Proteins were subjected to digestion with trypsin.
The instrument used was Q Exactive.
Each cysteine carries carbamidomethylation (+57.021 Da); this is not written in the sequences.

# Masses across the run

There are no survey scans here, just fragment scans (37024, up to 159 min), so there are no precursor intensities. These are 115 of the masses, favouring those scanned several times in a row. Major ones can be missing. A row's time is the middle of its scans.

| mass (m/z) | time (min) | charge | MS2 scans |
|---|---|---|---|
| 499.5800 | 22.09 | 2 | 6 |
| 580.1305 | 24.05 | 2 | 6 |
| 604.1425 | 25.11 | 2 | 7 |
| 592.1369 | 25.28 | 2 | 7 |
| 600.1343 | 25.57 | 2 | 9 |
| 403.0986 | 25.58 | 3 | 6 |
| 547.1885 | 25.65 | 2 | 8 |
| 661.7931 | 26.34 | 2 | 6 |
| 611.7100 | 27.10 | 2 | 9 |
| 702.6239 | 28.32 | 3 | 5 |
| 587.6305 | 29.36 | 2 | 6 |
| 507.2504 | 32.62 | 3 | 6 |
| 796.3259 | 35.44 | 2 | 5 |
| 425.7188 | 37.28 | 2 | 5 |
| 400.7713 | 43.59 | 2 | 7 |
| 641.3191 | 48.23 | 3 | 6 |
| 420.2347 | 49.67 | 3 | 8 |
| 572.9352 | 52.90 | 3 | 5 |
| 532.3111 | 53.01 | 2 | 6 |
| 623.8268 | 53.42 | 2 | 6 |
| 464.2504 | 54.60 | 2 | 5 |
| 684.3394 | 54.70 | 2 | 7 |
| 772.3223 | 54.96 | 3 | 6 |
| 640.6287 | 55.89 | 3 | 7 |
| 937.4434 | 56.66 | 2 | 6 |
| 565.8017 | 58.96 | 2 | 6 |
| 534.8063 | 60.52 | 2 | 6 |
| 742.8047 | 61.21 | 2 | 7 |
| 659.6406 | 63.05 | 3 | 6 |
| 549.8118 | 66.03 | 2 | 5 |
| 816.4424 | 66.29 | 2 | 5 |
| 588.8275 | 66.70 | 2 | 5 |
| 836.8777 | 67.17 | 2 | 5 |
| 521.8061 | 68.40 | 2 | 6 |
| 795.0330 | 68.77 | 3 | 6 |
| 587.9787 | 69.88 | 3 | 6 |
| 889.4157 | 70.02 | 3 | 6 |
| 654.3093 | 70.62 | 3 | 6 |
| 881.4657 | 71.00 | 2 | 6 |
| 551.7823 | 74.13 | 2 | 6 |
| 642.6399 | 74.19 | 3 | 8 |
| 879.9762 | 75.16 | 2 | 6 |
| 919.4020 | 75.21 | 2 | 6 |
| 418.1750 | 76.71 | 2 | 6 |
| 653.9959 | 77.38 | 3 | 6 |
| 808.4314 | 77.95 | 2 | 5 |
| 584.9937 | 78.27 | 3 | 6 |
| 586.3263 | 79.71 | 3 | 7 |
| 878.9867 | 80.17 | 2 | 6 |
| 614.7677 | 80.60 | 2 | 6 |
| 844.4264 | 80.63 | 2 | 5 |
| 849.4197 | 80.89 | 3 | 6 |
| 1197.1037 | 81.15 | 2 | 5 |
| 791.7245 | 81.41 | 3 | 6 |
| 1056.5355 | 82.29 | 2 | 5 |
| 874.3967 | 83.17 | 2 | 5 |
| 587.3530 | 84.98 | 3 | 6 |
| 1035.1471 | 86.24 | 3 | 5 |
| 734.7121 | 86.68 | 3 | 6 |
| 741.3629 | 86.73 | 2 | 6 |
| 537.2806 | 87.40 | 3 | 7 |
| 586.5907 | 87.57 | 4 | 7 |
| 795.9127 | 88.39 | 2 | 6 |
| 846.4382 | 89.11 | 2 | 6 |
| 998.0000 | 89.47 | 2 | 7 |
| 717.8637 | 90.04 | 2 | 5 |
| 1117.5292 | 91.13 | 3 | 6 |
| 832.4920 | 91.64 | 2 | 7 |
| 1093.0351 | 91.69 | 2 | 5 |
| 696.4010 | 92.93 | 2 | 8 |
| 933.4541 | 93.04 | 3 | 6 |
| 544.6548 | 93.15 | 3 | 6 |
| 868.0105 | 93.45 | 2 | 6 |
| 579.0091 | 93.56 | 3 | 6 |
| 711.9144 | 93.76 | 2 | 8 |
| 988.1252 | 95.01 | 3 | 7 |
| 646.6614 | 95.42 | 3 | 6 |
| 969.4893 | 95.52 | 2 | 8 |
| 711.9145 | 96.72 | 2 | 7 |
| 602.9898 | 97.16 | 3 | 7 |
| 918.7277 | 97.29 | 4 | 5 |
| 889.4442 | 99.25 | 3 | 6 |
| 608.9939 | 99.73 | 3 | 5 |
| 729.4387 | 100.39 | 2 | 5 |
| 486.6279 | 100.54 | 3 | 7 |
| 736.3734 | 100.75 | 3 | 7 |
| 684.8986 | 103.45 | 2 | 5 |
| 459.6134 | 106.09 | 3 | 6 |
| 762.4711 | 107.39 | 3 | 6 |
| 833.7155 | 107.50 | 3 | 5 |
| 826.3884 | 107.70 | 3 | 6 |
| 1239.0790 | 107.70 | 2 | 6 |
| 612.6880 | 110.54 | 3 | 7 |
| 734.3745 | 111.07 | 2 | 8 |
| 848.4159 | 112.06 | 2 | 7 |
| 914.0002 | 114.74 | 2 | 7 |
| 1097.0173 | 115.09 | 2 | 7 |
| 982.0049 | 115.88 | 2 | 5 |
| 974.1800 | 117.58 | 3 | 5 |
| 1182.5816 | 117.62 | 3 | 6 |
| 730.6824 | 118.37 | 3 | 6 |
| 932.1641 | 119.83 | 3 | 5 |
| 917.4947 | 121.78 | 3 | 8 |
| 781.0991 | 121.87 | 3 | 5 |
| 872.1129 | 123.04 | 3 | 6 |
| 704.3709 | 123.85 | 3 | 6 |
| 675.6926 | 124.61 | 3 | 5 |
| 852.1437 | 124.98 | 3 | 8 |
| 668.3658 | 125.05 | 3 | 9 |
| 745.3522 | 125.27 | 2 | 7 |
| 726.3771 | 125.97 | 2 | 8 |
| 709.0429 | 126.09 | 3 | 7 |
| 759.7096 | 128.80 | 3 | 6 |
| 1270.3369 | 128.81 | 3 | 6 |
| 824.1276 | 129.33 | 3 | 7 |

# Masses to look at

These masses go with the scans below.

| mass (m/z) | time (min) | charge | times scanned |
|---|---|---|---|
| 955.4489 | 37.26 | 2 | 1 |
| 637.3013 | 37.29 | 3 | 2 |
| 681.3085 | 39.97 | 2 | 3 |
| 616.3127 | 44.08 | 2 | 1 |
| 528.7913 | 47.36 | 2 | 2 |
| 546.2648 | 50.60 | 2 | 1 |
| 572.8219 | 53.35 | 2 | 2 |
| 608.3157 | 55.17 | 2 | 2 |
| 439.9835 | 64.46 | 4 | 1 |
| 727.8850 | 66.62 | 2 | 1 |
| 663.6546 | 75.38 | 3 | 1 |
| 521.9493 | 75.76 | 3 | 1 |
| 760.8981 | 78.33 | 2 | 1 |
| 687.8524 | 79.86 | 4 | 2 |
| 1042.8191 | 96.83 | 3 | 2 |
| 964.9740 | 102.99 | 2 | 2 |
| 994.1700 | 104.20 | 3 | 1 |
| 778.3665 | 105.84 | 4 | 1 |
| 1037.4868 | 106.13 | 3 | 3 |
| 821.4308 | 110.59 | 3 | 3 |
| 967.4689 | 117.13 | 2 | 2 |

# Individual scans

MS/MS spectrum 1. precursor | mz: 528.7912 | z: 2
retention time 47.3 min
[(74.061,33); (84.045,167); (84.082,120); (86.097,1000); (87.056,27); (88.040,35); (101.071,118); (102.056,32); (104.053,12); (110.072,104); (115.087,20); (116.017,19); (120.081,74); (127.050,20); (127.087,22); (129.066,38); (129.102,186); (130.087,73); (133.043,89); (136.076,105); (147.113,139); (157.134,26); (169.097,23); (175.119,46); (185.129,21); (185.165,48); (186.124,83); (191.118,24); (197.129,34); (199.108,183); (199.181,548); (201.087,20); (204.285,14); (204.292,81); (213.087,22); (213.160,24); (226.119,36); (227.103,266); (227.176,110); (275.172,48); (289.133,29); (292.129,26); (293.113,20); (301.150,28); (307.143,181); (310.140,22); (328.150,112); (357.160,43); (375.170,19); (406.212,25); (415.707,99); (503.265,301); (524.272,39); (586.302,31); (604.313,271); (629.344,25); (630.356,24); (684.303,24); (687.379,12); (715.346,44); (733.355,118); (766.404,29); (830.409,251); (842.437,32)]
Assigned peaks: 147.113 [y1] | 307.143 [y2] | 406.212 [y3] | 503.265 [y4] | 604.313 [y5] | 733.355 [y6] | 830.409 [y7] | 415.707 [y7(2+)] | 227.176 [b2] | 129.102 [y1-18] | 130.087 [y1-17] | 289.133 [y2-18] | 586.302 [y5-18] | 715.346 [y6-18] | 199.181 [a2] | 197.129 [internal PV] | 199.108 [internal TP] | 227.103 [internal PE] | 310.140 [internal PET-18] | 328.150 [internal PET] | 357.160 [internal PVC] | 524.272 [internal PETPV] | 684.303 [internal PETPVC] | 74.061 [imm(T)] | 84.045 [imm(E-18)] | 84.082 [imm(K-17)] | 86.097 [imm(L/I)] | 102.056 [imm(E)] | 133.043 [imm(C(cam))]
Peptide call: LLPETPVCK - 99%

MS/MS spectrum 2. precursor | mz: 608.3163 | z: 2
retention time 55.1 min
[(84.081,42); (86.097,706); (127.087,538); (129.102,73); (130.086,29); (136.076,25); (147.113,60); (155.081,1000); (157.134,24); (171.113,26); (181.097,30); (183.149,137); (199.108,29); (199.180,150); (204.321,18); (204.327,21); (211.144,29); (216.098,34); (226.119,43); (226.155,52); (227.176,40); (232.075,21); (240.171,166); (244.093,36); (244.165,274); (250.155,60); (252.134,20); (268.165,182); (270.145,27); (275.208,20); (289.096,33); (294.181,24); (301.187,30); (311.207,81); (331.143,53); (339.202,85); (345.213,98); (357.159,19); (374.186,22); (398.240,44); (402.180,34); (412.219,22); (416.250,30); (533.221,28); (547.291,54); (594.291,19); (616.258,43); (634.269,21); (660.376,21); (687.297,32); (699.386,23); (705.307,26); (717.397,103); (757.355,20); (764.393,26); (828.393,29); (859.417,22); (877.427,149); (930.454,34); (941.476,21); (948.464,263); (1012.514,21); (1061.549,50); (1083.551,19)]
Assigned peaks: 147.113 [y1] | 244.165 [y2] | 345.213 [y3] | 416.250 [y4] | 547.291 [y5] | 660.376 [y6] | 717.397 [y7] | 877.427 [y8] | 948.464 [y9] | 1061.549 [y10] | 155.081 [b2] | 268.165 [b3] | 339.202 [b4] | 129.102 [y1-18] | 130.086 [y1-17] | 226.155 [y2-18] | 398.240 [y4-18] | 699.386 [y7-18] | 859.417 [y8-18] | 930.454 [y9-18] | 250.155 [b3-18] | 127.087 [a2] | 240.171 [a3] | 311.207 [a4] | 171.113 [internal GI] | 181.097 [internal TP-18] | 183.149 [internal PI-28] | 199.108 [internal TP] | 211.144 [internal PI] | 232.075 [internal AC] | 252.134 [internal ATP-18] | 270.145 [internal ATP] | 289.096 [internal ACG] | 331.143 [internal CGI] | 402.180 [internal IACG] | 84.081 [imm(K-17)] | 86.097 [imm(L/I)]
Peptide call: GPIACGIMATPK - 99%
Apparently also in the isolation window: IINEPTAAAIAYGM(ox)DKK (3+, m/z 607.99): 227.176 [b2] | 275.208 [y2] | 594.291 [y5] | 757.355 [y6] | 828.393 [y7] | 941.476 [y8] | 1012.514 [y9] | 1083.551 [y10]

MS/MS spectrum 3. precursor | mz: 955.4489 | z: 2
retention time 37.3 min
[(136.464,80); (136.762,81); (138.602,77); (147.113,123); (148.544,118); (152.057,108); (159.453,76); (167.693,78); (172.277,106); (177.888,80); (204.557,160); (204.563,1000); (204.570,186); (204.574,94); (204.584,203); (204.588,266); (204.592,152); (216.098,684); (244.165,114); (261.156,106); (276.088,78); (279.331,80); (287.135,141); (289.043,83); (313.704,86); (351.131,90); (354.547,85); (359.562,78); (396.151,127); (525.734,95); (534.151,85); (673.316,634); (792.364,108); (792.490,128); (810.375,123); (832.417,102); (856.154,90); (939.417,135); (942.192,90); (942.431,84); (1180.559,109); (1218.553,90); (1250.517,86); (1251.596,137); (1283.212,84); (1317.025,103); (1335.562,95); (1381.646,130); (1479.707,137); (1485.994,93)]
Assigned peaks: 147.113 [y1] | 261.156 [y2] | 673.316 [y6] | 810.375 [y7] | 939.417 [y8] | 1180.559 [y10] | 1251.596 [y11] | 1479.707 [y13] | 216.098 [b2] | 287.135 [b3] | 792.364 [y7-18] | 525.734 [y9-17(2+)]
Peptide call: TNAGSVEAIQEHPEDANK - 99%

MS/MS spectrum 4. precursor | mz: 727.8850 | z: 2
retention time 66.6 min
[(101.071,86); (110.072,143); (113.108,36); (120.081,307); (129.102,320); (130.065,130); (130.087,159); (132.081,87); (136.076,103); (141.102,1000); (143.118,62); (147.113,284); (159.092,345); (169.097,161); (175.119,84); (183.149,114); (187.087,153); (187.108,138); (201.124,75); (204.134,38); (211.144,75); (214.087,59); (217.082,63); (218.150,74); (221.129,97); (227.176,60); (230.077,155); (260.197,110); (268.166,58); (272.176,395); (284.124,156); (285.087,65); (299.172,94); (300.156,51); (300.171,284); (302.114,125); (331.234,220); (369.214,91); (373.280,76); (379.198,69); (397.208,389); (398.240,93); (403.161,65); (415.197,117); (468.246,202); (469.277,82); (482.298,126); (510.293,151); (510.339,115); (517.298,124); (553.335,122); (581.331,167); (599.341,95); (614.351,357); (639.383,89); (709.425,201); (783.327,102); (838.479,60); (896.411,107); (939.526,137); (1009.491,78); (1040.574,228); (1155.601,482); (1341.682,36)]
Assigned peaks: 147.113 [y1] | 260.197 [y2] | 373.280 [y3] | 510.339 [y4] | 639.383 [y5] | 838.479 [y7] | 939.526 [y8] | 1040.574 [y9] | 1155.601 [y10] | 1341.682 [y11] | 300.171 [b2] | 415.197 [b3] | 129.102 [y1-18] | 130.087 [y1-17] | 272.176 [a2] | 403.161 [internal WDT] | 101.071 [imm(Q)] | 110.072 [imm(H)] | 159.092 [imm(W)]
Peptide call: IWDTTQAEHLLK - 99%

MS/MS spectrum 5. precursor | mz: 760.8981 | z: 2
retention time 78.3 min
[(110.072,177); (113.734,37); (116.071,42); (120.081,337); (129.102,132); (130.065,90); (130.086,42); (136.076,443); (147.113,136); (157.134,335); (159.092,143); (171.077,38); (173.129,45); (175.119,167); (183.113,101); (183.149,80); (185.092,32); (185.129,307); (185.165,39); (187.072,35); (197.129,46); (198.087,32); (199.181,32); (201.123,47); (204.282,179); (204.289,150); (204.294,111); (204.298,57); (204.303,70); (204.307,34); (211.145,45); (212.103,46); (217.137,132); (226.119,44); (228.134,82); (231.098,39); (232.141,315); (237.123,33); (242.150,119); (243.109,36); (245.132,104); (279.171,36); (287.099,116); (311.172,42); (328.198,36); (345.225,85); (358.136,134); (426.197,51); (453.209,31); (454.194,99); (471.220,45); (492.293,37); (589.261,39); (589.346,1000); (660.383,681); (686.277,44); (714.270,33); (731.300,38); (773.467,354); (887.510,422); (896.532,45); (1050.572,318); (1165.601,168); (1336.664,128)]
Assigned peaks: 175.119 [y1] | 232.141 [y2] | 345.225 [y3] | 492.293 [y4] | 589.346 [y5] | 660.383 [y6] | 773.467 [y7] | 887.510 [y8] | 1050.572 [y9] | 1165.601 [y10] | 1336.664 [y12] | 185.129 [b2] | 242.150 [b3] | 471.220 [b5] | 328.198 [y3-17] | 453.209 [b5-18] | 454.194 [b5-17] | 731.300 [b7-17] | 157.134 [a2] | 228.134 [internal NL] | 243.109 [internal AGN] | 287.099 [internal GND] | 358.136 [internal AGND] | 120.081 [imm(F)] | 136.076 [imm(Y)]
Peptide call: LAGNDYNLAPFIGR - 99%

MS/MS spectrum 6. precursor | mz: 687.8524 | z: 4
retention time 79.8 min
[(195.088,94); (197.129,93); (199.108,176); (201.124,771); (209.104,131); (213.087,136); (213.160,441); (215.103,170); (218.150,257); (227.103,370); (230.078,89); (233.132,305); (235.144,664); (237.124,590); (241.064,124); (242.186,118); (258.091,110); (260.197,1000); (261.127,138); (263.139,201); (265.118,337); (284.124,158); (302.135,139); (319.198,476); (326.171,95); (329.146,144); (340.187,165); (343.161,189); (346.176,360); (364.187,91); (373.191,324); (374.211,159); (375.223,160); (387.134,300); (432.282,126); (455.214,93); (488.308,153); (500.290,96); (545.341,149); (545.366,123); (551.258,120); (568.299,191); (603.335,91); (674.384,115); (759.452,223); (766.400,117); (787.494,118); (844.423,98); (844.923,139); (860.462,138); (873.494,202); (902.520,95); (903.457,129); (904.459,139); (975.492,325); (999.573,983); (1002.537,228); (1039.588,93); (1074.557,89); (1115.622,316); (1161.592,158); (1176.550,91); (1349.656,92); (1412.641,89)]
Assigned peaks: 218.150 [y2] | 319.198 [y3] | 432.282 [y4] | 545.366 [y5] | 787.494 [y7] | 902.520 [y8] | 999.573 [y9] | 500.290 [y9(2+)] | 201.124 [b2] | 364.187 [b3] | 844.423 [b23(3+)] | 346.176 [b3-18] | 326.171 [internal PDI] | 329.146 [internal VND] | 343.161 [internal NDL] | 455.214 [internal PDIE] | 568.299 [internal PDIEL]
Peptide call: VTYVNDLAHQLGDEGHPDIELITAK - 90%

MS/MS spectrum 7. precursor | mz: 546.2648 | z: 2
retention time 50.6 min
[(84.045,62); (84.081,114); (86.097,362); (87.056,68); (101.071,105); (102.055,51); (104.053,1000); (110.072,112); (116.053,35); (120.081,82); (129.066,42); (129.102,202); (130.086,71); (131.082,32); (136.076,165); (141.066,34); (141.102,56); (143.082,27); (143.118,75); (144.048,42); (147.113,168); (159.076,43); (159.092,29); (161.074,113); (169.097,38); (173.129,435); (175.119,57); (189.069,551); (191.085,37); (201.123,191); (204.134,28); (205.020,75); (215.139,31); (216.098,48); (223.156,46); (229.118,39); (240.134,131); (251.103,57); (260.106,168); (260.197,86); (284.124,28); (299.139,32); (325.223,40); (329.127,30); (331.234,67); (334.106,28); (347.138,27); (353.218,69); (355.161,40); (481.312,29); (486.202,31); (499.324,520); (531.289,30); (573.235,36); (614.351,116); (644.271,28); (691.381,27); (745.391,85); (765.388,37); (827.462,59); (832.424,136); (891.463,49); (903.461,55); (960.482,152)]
Assigned peaks: 147.113 [y1] | 260.197 [y2] | 331.234 [y3] | 499.324 [y5] | 614.351 [y6] | 745.391 [y7] | 832.424 [y8] | 903.461 [y9] | 960.482 [y10] | 189.069 [b2] | 260.106 [b3] | 347.138 [b4] | 129.102 [y1-18] | 130.086 [y1-17] | 329.127 [b4-18] | 161.074 [a2] | 101.071 [internal GA-28] | 129.066 [internal GA] | 131.082 [internal AS-28] | 141.066 [internal AS-18] | 141.102 [internal PA-28] | 143.082 [internal AA] | 159.076 [internal AS] | 169.097 [internal PA] | 216.098 [internal GAS] | 240.134 [internal PAA] | 284.124 [internal DPA] | 334.106 [internal SMD] | 353.218 [internal PAAL] | 355.161 [internal DPAA] | 84.081 [imm(K-17)] | 86.097 [imm(L/I)] | 104.053 [imm(M)]
Peptide call: MGASMDPAALK - 99%

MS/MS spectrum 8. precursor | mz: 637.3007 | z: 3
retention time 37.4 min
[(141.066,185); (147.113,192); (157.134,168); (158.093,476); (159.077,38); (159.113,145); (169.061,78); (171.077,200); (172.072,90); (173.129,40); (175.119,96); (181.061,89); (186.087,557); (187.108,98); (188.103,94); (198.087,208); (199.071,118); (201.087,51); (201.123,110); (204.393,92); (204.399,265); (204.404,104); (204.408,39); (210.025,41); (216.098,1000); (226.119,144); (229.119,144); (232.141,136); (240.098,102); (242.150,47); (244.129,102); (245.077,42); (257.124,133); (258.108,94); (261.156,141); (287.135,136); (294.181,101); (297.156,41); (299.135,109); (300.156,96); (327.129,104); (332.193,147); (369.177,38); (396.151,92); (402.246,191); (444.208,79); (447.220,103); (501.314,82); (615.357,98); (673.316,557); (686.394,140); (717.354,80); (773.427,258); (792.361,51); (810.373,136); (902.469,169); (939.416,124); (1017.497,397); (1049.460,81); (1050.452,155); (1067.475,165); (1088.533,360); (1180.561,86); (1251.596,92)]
Same neutral mass as scan 3, at another charge and at about the same time. Shared peaks include that scan's b3, y1, y2, y6, y7, y8, y10 and y11.
Assigned peaks: 147.113 [y1] | 261.156 [y2] | 332.193 [y3] | 447.220 [y4] | 673.316 [y6] | 810.373 [y7] | 939.416 [y8] | 1067.475 [y9] | 1180.561 [y10] | 1251.596 [y11] | 216.098 [b2] | 287.135 [b3] | 244.129 [y2-17] | 792.361 [y7-18] | 1049.460 [y9-18] | 1050.452 [y9-17] | 198.087 [b2-18] | 199.071 [b2-17] | 327.129 [b4-17] | 188.103 [a2] | 300.156 [internal VEA]
Peptide call: TNAGSVEAIQEHPEDANK - 99%

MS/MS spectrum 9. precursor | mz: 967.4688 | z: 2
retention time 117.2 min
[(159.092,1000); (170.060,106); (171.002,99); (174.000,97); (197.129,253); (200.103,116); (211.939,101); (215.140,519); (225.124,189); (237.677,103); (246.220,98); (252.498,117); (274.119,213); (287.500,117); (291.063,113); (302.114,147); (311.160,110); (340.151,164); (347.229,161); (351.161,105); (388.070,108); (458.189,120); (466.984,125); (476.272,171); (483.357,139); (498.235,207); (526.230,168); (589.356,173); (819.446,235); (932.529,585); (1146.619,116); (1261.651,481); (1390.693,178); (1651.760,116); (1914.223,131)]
Assigned peaks: 347.229 [y3] | 476.272 [y4] | 589.356 [y5] | 819.446 [y7] | 932.529 [y8] | 1146.619 [y10] | 1261.651 [y11] | 1390.693 [y12] | 225.124 [b2-18] | 340.151 [b3-18] | 526.230 [b4-18] | 215.140 [a2] | 274.119 [internal DW-28] | 302.114 [internal DW] | 159.092 [imm(W)]
Peptide call: ELDWEDDVLTELESLK - 99%

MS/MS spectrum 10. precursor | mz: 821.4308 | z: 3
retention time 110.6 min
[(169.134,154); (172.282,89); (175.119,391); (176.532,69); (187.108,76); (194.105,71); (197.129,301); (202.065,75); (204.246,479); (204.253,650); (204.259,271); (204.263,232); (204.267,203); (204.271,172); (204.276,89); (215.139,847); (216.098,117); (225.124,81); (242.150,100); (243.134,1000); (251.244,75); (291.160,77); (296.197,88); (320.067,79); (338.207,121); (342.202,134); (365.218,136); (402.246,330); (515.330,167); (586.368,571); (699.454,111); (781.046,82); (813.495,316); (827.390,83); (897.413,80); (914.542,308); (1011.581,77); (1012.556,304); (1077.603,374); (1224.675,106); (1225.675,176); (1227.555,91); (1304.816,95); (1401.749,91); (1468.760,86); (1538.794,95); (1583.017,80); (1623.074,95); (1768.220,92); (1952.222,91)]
Assigned peaks: 175.119 [y1] | 402.246 [y3] | 515.330 [y4] | 586.368 [y5] | 699.454 [y6] | 813.495 [y7] | 914.542 [y8] | 1077.603 [y9] | 1224.675 [y10] | 1538.794 [y13] | 243.134 [b2] | 342.202 [b3] | 225.124 [b2-18] | 215.139 [a2] | 169.134 [internal VP-28] | 187.108 [internal VS] | 197.129 [internal VP] | 216.098 [internal TN] | 242.150 [internal LQ] | 365.218 [internal VPAP]
Peptide call: ELVPAPVSMANEFYTNIALQVR - 99%

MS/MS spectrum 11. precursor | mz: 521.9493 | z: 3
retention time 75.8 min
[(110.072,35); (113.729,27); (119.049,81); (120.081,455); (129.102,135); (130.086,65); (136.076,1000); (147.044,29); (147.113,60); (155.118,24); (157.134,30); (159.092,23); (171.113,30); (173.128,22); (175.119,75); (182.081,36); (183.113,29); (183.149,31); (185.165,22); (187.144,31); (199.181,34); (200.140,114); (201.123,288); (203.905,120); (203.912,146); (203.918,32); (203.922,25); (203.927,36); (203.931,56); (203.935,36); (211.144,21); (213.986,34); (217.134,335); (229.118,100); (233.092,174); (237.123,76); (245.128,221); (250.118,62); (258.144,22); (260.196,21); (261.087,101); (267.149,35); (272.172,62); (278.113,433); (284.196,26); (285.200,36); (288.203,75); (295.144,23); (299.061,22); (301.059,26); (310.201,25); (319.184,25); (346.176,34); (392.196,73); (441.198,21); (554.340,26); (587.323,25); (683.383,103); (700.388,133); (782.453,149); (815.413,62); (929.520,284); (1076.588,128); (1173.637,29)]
Assigned peaks: 147.113 [y1] | 554.340 [y5] | 683.383 [y6] | 782.453 [y7] | 929.520 [y8] | 1076.588 [y9] | 1173.637 [y10] | 587.323 [y10(2+)] | 278.113 [b2] | 129.102 [y1-18] | 130.086 [y1-17] | 261.087 [b2-17] | 250.118 [a2] | 183.149 [internal IP-28] | 201.123 [internal VE-28] | 211.144 [internal IP] | 217.134 [internal PF-28] | 229.118 [internal VE] | 245.128 [internal PF] | 267.149 [internal FF-28] | 295.144 [internal FF] | 392.196 [internal PFF] | 120.081 [imm(F)] | 136.076 [imm(Y)]
Peptide call: YNIPFFVERPGPK - 99%

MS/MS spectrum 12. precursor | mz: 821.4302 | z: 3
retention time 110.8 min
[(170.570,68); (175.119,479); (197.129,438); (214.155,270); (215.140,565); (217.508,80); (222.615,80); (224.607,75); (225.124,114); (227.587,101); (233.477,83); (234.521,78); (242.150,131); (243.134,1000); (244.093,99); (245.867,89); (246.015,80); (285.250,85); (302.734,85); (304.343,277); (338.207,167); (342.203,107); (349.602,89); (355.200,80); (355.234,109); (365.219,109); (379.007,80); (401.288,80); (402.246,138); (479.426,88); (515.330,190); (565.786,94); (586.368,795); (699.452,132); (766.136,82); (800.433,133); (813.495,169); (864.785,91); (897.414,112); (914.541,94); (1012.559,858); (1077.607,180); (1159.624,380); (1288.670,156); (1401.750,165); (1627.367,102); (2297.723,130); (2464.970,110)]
The same precursor as scan 10 and at about the same time. Recurring here: scan 10's y1, y3, y4, y5, y6, y7, y8 and y9.
Assigned peaks: 175.119 [y1] | 402.246 [y3] | 515.330 [y4] | 586.368 [y5] | 699.452 [y6] | 813.495 [y7] | 914.541 [y8] | 1077.607 [y9] | 243.134 [b2] | 342.203 [b3] | 225.124 [b2-18] | 215.140 [a2] | 197.129 [internal VP] | 214.155 [internal LQ-28] | 242.150 [internal LQ] | 244.093 [internal NE] | 355.200 [internal APVS] | 365.219 [internal VPAP]
Peptide call: ELVPAPVSMANEFYTNIALQVR - 90%

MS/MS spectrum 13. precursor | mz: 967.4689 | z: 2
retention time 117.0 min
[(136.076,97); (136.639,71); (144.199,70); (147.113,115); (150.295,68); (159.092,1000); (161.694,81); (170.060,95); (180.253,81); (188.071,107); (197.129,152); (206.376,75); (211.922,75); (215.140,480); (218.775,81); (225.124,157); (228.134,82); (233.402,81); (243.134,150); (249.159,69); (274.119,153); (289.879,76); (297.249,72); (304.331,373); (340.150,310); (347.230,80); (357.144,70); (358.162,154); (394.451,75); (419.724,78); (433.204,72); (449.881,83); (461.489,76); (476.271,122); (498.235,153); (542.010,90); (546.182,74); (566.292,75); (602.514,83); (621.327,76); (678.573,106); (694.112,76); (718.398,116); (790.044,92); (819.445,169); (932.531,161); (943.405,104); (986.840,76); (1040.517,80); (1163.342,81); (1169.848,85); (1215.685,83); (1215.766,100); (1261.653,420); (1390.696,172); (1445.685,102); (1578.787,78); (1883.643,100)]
Same precursor as scan 9 and at about the same time. Shared peaks include that scan's y3, y4, y7, y8, y11 and y12.
Assigned peaks: 147.113 [y1] | 347.230 [y3] | 476.271 [y4] | 718.398 [y6] | 819.445 [y7] | 932.531 [y8] | 1261.653 [y11] | 1390.696 [y12] | 243.134 [b2] | 358.162 [b3] | 225.124 [b2-18] | 340.150 [b3-18] | 215.140 [a2] | 546.182 [internal DWED] | 159.092 [imm(W)]
Peptide call: ELDWEDDVLTELESLK - 99%

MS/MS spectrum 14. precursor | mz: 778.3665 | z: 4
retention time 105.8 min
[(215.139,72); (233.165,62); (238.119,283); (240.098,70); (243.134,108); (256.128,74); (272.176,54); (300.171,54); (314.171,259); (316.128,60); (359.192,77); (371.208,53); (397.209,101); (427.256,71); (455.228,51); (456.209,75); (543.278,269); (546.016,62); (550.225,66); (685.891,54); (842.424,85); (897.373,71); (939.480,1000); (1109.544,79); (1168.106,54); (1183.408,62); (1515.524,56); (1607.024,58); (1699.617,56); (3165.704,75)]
Assigned peaks: 359.192 [y3] | 543.278 [y5] | 842.424 [y8] | 939.480 [y9] | 550.225 [b5] | 897.373 [b8] | 215.139 [internal EI-28] | 238.119 [internal PAS-18] | 243.134 [internal EI] | 256.128 [internal PAS] | 314.171 [internal AEI] | 397.209 [internal PGIE]
Peptide call: NASNYFAEIEQSAFNPASMVPGIEPSPDK - 60%

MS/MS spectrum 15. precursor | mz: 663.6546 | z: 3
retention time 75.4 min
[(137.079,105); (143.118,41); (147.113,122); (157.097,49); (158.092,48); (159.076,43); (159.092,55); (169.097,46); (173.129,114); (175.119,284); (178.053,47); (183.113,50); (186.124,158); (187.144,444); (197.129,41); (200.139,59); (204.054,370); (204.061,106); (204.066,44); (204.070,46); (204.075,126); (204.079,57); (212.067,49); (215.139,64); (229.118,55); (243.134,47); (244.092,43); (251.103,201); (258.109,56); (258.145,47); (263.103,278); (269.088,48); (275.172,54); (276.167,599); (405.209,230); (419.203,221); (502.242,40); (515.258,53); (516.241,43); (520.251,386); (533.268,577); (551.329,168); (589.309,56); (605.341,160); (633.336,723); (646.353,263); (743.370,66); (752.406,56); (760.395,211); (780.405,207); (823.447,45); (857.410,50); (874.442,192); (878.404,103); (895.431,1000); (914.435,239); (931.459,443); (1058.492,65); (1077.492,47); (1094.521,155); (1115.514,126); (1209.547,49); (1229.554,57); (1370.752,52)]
Assigned peaks: 175.119 [y1] | 276.167 [y2] | 405.209 [y3] | 533.268 [y4] | 646.353 [y5] | 760.395 [y6] | 874.442 [y7] | 931.459 [y8] | 1094.521 [y9] | 1209.547 [y10] | 419.203 [b3] | 520.251 [b4] | 633.336 [b5] | 780.405 [b6] | 895.431 [b7] | 1058.492 [b8] | 1115.514 [b9] | 1229.554 [b10] | 158.092 [y1-17] | 515.258 [y4-18] | 516.241 [y4-17] | 743.370 [y6-17] | 914.435 [y8-17] | 1077.492 [y9-17] | 502.242 [b4-18] | 878.404 [b7-17] | 605.341 [a5] | 752.406 [a6] | 187.144 [internal TI-28] | 197.129 [internal TI-18] | 215.139 [internal TI] | 258.109 [internal QE] | 263.103 [internal FD]
Peptide call: RFDTIFDYGNNLQETR - 99%

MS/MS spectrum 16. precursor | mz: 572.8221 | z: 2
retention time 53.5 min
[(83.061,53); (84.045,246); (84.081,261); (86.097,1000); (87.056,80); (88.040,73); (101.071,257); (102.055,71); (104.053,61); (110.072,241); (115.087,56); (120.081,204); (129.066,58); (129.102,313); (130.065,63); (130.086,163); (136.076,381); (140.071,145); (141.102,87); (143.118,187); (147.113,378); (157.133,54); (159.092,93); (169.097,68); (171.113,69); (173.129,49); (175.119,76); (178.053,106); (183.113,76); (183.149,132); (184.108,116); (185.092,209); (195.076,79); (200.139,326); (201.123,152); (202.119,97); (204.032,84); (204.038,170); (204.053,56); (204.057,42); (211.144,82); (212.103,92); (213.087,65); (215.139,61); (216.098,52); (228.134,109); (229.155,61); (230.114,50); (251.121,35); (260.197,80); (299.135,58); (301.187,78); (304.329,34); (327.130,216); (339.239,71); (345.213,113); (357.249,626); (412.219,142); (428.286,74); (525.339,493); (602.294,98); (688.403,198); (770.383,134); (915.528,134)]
Assigned peaks: 147.113 [y1] | 260.197 [y2] | 357.249 [y3] | 428.286 [y4] | 525.339 [y5] | 688.403 [y6] | 915.528 [y9] | 230.114 [b2] | 129.102 [y1-18] | 130.086 [y1-17] | 339.239 [y3-18] | 212.103 [b2-18] | 213.087 [b2-17] | 327.130 [b4-17] | 602.294 [b6-18] | 770.383 [b8-18] | 101.071 [a1] | 202.119 [a2] | 141.102 [internal PA-28] | 143.118 [internal GL-28] | 169.097 [internal PA] | 171.113 [internal GL] | 183.149 [internal PL-28] | 211.144 [internal PL] | 216.098 [internal TGG] | 228.134 [internal GGL] | 84.045 [imm(Q-17)] | 84.081 [imm(K-17)] | 86.097 [imm(L/I)] | 136.076 [imm(Y)]
Peptide call: QTGGLYPAPLK - 99%

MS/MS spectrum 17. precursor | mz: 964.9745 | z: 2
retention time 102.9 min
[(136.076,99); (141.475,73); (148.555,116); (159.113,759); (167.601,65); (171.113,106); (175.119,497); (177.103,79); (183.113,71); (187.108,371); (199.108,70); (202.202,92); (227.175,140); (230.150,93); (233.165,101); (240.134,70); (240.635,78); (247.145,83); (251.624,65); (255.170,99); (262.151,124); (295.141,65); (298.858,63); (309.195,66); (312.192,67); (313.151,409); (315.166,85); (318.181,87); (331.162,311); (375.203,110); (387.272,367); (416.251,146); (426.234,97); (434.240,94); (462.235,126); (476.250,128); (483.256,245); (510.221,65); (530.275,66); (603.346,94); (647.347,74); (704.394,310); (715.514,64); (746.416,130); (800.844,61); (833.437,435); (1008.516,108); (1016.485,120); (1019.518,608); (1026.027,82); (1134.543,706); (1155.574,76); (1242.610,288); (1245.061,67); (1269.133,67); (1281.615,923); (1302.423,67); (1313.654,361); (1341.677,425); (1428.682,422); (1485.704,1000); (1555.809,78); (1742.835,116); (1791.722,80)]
Assigned peaks: 175.119 [y1] | 387.272 [y3] | 603.346 [y5] | 704.394 [y6] | 833.437 [y7] | 1019.518 [y8] | 1134.543 [y9] | 1281.615 [y10] | 1428.682 [y11] | 1485.704 [y12] | 1742.835 [y15] | 187.108 [b2] | 331.162 [b4] | 313.151 [b4-18] | 426.234 [b5-18] | 483.256 [b6-18] | 159.113 [a2] | 171.113 [internal GL] | 315.166 [internal SGLG] | 318.181 [internal LGF]
Peptide call: SVSGLGFFDWETTDLVR - 99%
Apparently also in the isolation window: FVQTLVSFFDVSQTVGR (2+, m/z 965.51): 247.145 [b2] | 375.203 [b3] | 476.250 [b4] | 647.347 [y6] | 746.416 [y7] | 1008.516 [y9] | 1155.574 [y10] | 1242.610 [y11] | 1341.677 [y12] | 1555.809 [y14]

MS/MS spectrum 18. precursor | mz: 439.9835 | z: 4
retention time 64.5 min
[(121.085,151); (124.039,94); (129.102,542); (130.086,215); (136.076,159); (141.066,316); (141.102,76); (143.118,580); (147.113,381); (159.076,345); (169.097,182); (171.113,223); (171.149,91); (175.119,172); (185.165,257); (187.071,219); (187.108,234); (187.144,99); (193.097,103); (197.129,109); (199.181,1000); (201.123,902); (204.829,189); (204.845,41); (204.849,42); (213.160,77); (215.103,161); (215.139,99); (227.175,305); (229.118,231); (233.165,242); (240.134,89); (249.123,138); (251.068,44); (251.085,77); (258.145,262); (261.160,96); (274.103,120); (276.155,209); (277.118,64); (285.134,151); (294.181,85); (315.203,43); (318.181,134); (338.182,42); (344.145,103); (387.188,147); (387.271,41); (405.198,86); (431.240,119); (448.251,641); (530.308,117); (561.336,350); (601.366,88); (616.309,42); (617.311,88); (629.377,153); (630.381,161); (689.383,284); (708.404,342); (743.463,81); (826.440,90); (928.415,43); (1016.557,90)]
Assigned peaks: 147.113 [y1] | 276.155 [y2] | 405.198 [y3] | 689.383 [y6] | 826.440 [y7] | 227.175 [b2] | 129.102 [y1-18] | 130.086 [y1-17] | 258.145 [y2-18] | 387.188 [y3-18] | 199.181 [a2] | 344.145 [internal DID]
Peptide call: LLVDIDDFHGKVEEK - 90%

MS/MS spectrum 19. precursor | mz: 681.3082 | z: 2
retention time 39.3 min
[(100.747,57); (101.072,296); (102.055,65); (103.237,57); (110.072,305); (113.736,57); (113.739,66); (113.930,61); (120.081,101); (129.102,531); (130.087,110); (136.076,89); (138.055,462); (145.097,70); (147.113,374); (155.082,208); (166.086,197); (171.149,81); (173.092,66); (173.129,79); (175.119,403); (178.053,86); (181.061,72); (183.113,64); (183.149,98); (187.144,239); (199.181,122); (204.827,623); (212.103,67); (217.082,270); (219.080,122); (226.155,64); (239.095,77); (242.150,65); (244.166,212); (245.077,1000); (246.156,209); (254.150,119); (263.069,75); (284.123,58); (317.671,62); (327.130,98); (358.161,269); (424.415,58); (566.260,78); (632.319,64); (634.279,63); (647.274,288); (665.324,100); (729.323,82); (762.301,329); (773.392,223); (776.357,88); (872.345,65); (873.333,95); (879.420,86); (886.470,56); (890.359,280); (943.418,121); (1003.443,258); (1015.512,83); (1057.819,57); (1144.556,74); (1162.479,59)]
Assigned peaks: 175.119 [y1] | 647.274 [y5] | 762.301 [y6] | 890.359 [y7] | 1003.443 [y8] | 245.077 [b2] | 358.161 [b3] | 872.345 [y7-18] | 873.333 [y7-17] | 217.082 [a2] | 101.072 [imm(Q)] | 102.055 [imm(E)]
Peptide call: DELLQDNDNER at M+1 - 90%

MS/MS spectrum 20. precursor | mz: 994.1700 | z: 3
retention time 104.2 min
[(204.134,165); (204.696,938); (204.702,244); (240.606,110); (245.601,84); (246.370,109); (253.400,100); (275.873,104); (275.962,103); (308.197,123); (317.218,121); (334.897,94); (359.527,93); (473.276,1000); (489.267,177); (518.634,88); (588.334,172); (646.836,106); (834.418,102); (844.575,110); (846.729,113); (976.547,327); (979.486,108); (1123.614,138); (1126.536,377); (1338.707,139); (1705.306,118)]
Assigned peaks: 204.134 [y2] | 317.218 [y3] | 489.267 [y5] | 588.334 [y6] | 976.547 [y9] | 1123.614 [y10] | 1338.707 [y12] | 1126.536 [b11] | 979.486 [b10-18]
Peptide call: SVTLHDTGSVELSDLSSQFFLQVGDIGK at M+1 - 90%

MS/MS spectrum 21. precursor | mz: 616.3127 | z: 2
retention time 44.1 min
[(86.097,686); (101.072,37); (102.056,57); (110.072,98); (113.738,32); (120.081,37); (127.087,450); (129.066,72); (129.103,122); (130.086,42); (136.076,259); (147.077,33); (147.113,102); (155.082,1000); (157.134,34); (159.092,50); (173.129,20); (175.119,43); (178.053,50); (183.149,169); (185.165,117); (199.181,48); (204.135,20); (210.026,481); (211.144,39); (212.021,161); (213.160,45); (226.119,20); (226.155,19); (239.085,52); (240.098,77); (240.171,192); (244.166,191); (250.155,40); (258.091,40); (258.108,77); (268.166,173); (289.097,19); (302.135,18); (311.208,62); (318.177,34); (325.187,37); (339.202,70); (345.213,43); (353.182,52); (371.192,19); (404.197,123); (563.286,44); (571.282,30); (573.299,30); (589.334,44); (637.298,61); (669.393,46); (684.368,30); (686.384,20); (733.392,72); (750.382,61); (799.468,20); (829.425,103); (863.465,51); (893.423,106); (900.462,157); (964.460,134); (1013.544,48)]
Compared with scan 2, this peptide measures about 15.99 Da heavier. Recurring here: scan 2's b2, b3, b4, y1, y2 and y3. Shifted by that mass: scan 2's y5 to 563.286, y7 to 733.392, y8 to 893.423, y9 to 964.460.
Assigned peaks: 147.113 [y1] | 244.166 [y2] | 345.213 [y3] | 563.286 [y5] | 733.392 [y7] | 893.423 [y8] | 964.460 [y9] | 155.082 [b2] | 268.166 [b3] | 339.202 [b4] | 129.103 [y1-18] | 130.086 [y1-17] | 226.155 [y2-18] | 669.393 [y7-64] | 829.425 [y8-64] | 900.462 [y9-64] | 1013.544 [y10-64] | 250.155 [b3-18] | 127.087 [a2] | 240.171 [a3] | 311.208 [a4] | 183.149 [internal PI-28] | 211.144 [internal PI] | 289.097 [internal ACG] | 86.097 [imm(L/I)]
Peptide call: GPIACGIM(ox)ATPK - 99%

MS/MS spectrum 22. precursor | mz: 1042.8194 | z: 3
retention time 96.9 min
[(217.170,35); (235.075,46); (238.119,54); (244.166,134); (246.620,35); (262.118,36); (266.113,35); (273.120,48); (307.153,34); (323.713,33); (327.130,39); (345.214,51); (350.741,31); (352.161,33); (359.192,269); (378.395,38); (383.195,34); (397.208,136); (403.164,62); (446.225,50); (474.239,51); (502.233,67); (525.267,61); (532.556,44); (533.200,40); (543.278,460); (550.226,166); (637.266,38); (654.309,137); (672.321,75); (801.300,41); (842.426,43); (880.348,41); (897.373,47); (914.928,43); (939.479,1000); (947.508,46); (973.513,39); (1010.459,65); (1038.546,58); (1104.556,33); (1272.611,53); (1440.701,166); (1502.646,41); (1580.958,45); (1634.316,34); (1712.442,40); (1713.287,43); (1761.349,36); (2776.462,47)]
Assigned peaks: 359.192 [y3] | 446.225 [y4] | 543.278 [y5] | 672.321 [y6] | 842.426 [y8] | 939.479 [y9] | 1038.546 [y10] | 1272.611 [y12] | 1440.701 [y14] | 273.120 [b3] | 550.226 [b5] | 897.373 [b8] | 1010.459 [b9] | 525.267 [y5-18] | 654.309 [y6-18] | 533.200 [b5-17] | 880.348 [b8-17] | 235.075 [internal SM(ox)] | 262.118 [internal FN] | 397.208 [internal PGIE] | 403.164 [internal PASM(ox)] | 502.233 [internal PASM(ox)V]
Peptide call: NASNYFAEIEQSAFNPASM(ox)VPGIEPSPDK - 90%

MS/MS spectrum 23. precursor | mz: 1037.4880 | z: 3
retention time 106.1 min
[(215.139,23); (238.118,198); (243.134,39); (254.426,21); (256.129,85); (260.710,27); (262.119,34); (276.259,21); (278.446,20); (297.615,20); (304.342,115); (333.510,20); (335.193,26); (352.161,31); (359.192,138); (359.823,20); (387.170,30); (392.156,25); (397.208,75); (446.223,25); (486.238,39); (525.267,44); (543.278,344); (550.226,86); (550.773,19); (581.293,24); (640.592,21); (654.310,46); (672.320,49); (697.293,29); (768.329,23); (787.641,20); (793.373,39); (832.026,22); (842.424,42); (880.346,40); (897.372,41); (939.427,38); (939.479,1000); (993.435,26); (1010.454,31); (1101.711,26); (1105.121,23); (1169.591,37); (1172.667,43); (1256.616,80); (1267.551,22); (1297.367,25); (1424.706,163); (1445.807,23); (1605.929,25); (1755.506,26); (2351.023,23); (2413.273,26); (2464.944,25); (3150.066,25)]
Relative to scan 22, this peptide measures about 15.99 Da lighter. Recurring here: that scan's b8, b9, y3, y4, y5, y6, y8 and y9. Shifted by that mass: scan 22's y12 to 1256.616, y14 to 1424.706.
Assigned peaks: 359.192 [y3] | 446.223 [y4] | 543.278 [y5] | 672.320 [y6] | 842.424 [y8] | 939.479 [y9] | 1169.591 [y11] | 1256.616 [y12] | 1424.706 [y14] | 550.226 [b5] | 697.293 [b6] | 768.329 [b7] | 897.372 [b8] | 1010.454 [b9] | 1267.551 [b11] | 525.267 [y5-18] | 654.310 [y6-18] | 880.346 [b8-17] | 993.435 [b9-17] | 215.139 [internal EI-28] | 238.118 [internal PAS-18] | 243.134 [internal EI] | 256.129 [internal PAS] | 262.119 [internal FN] | 387.170 [internal PASM] | 397.208 [internal PGIE] | 486.238 [internal PASMV] | 581.293 [internal PGIEPS]
Peptide call: NASNYFAEIEQSAFNPASMVPGIEPSPDK - 99%

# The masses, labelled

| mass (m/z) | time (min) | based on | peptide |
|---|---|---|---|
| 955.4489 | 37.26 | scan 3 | TNAGSVEAIQEHPEDANK |
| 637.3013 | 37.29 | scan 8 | TNAGSVEAIQEHPEDANK |
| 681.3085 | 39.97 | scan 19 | DELLQDNDNER at M+1 |
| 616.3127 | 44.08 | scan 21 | GPIACGIM(ox)ATPK |
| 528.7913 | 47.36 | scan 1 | LLPETPVCK |
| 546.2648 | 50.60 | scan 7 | MGASMDPAALK |
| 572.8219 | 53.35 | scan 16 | QTGGLYPAPLK |
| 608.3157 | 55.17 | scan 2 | GPIACGIMATPK |
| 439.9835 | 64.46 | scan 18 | LLVDIDDFHGKVEEK |
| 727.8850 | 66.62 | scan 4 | IWDTTQAEHLLK |
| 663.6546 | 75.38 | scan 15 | RFDTIFDYGNNLQETR |
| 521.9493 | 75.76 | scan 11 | YNIPFFVERPGPK |
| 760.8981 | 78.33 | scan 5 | LAGNDYNLAPFIGR |
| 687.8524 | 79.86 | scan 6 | VTYVNDLAHQLGDEGHPDIELITAK |
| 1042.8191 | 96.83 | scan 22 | NASNYFAEIEQSAFNPASM(ox)VPGIEPSPDK |
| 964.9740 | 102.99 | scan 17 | SVSGLGFFDWETTDLVR |
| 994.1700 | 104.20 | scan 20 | SVTLHDTGSVELSDLSSQFFLQVGDIGK at M+1 |
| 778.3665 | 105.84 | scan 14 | NASNYFAEIEQSAFNPASMVPGIEPSPDK (uncertain) |
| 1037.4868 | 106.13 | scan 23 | NASNYFAEIEQSAFNPASMVPGIEPSPDK |
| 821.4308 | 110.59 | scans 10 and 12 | ELVPAPVSMANEFYTNIALQVR |
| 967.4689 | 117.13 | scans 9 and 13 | ELDWEDDVLTELESLK |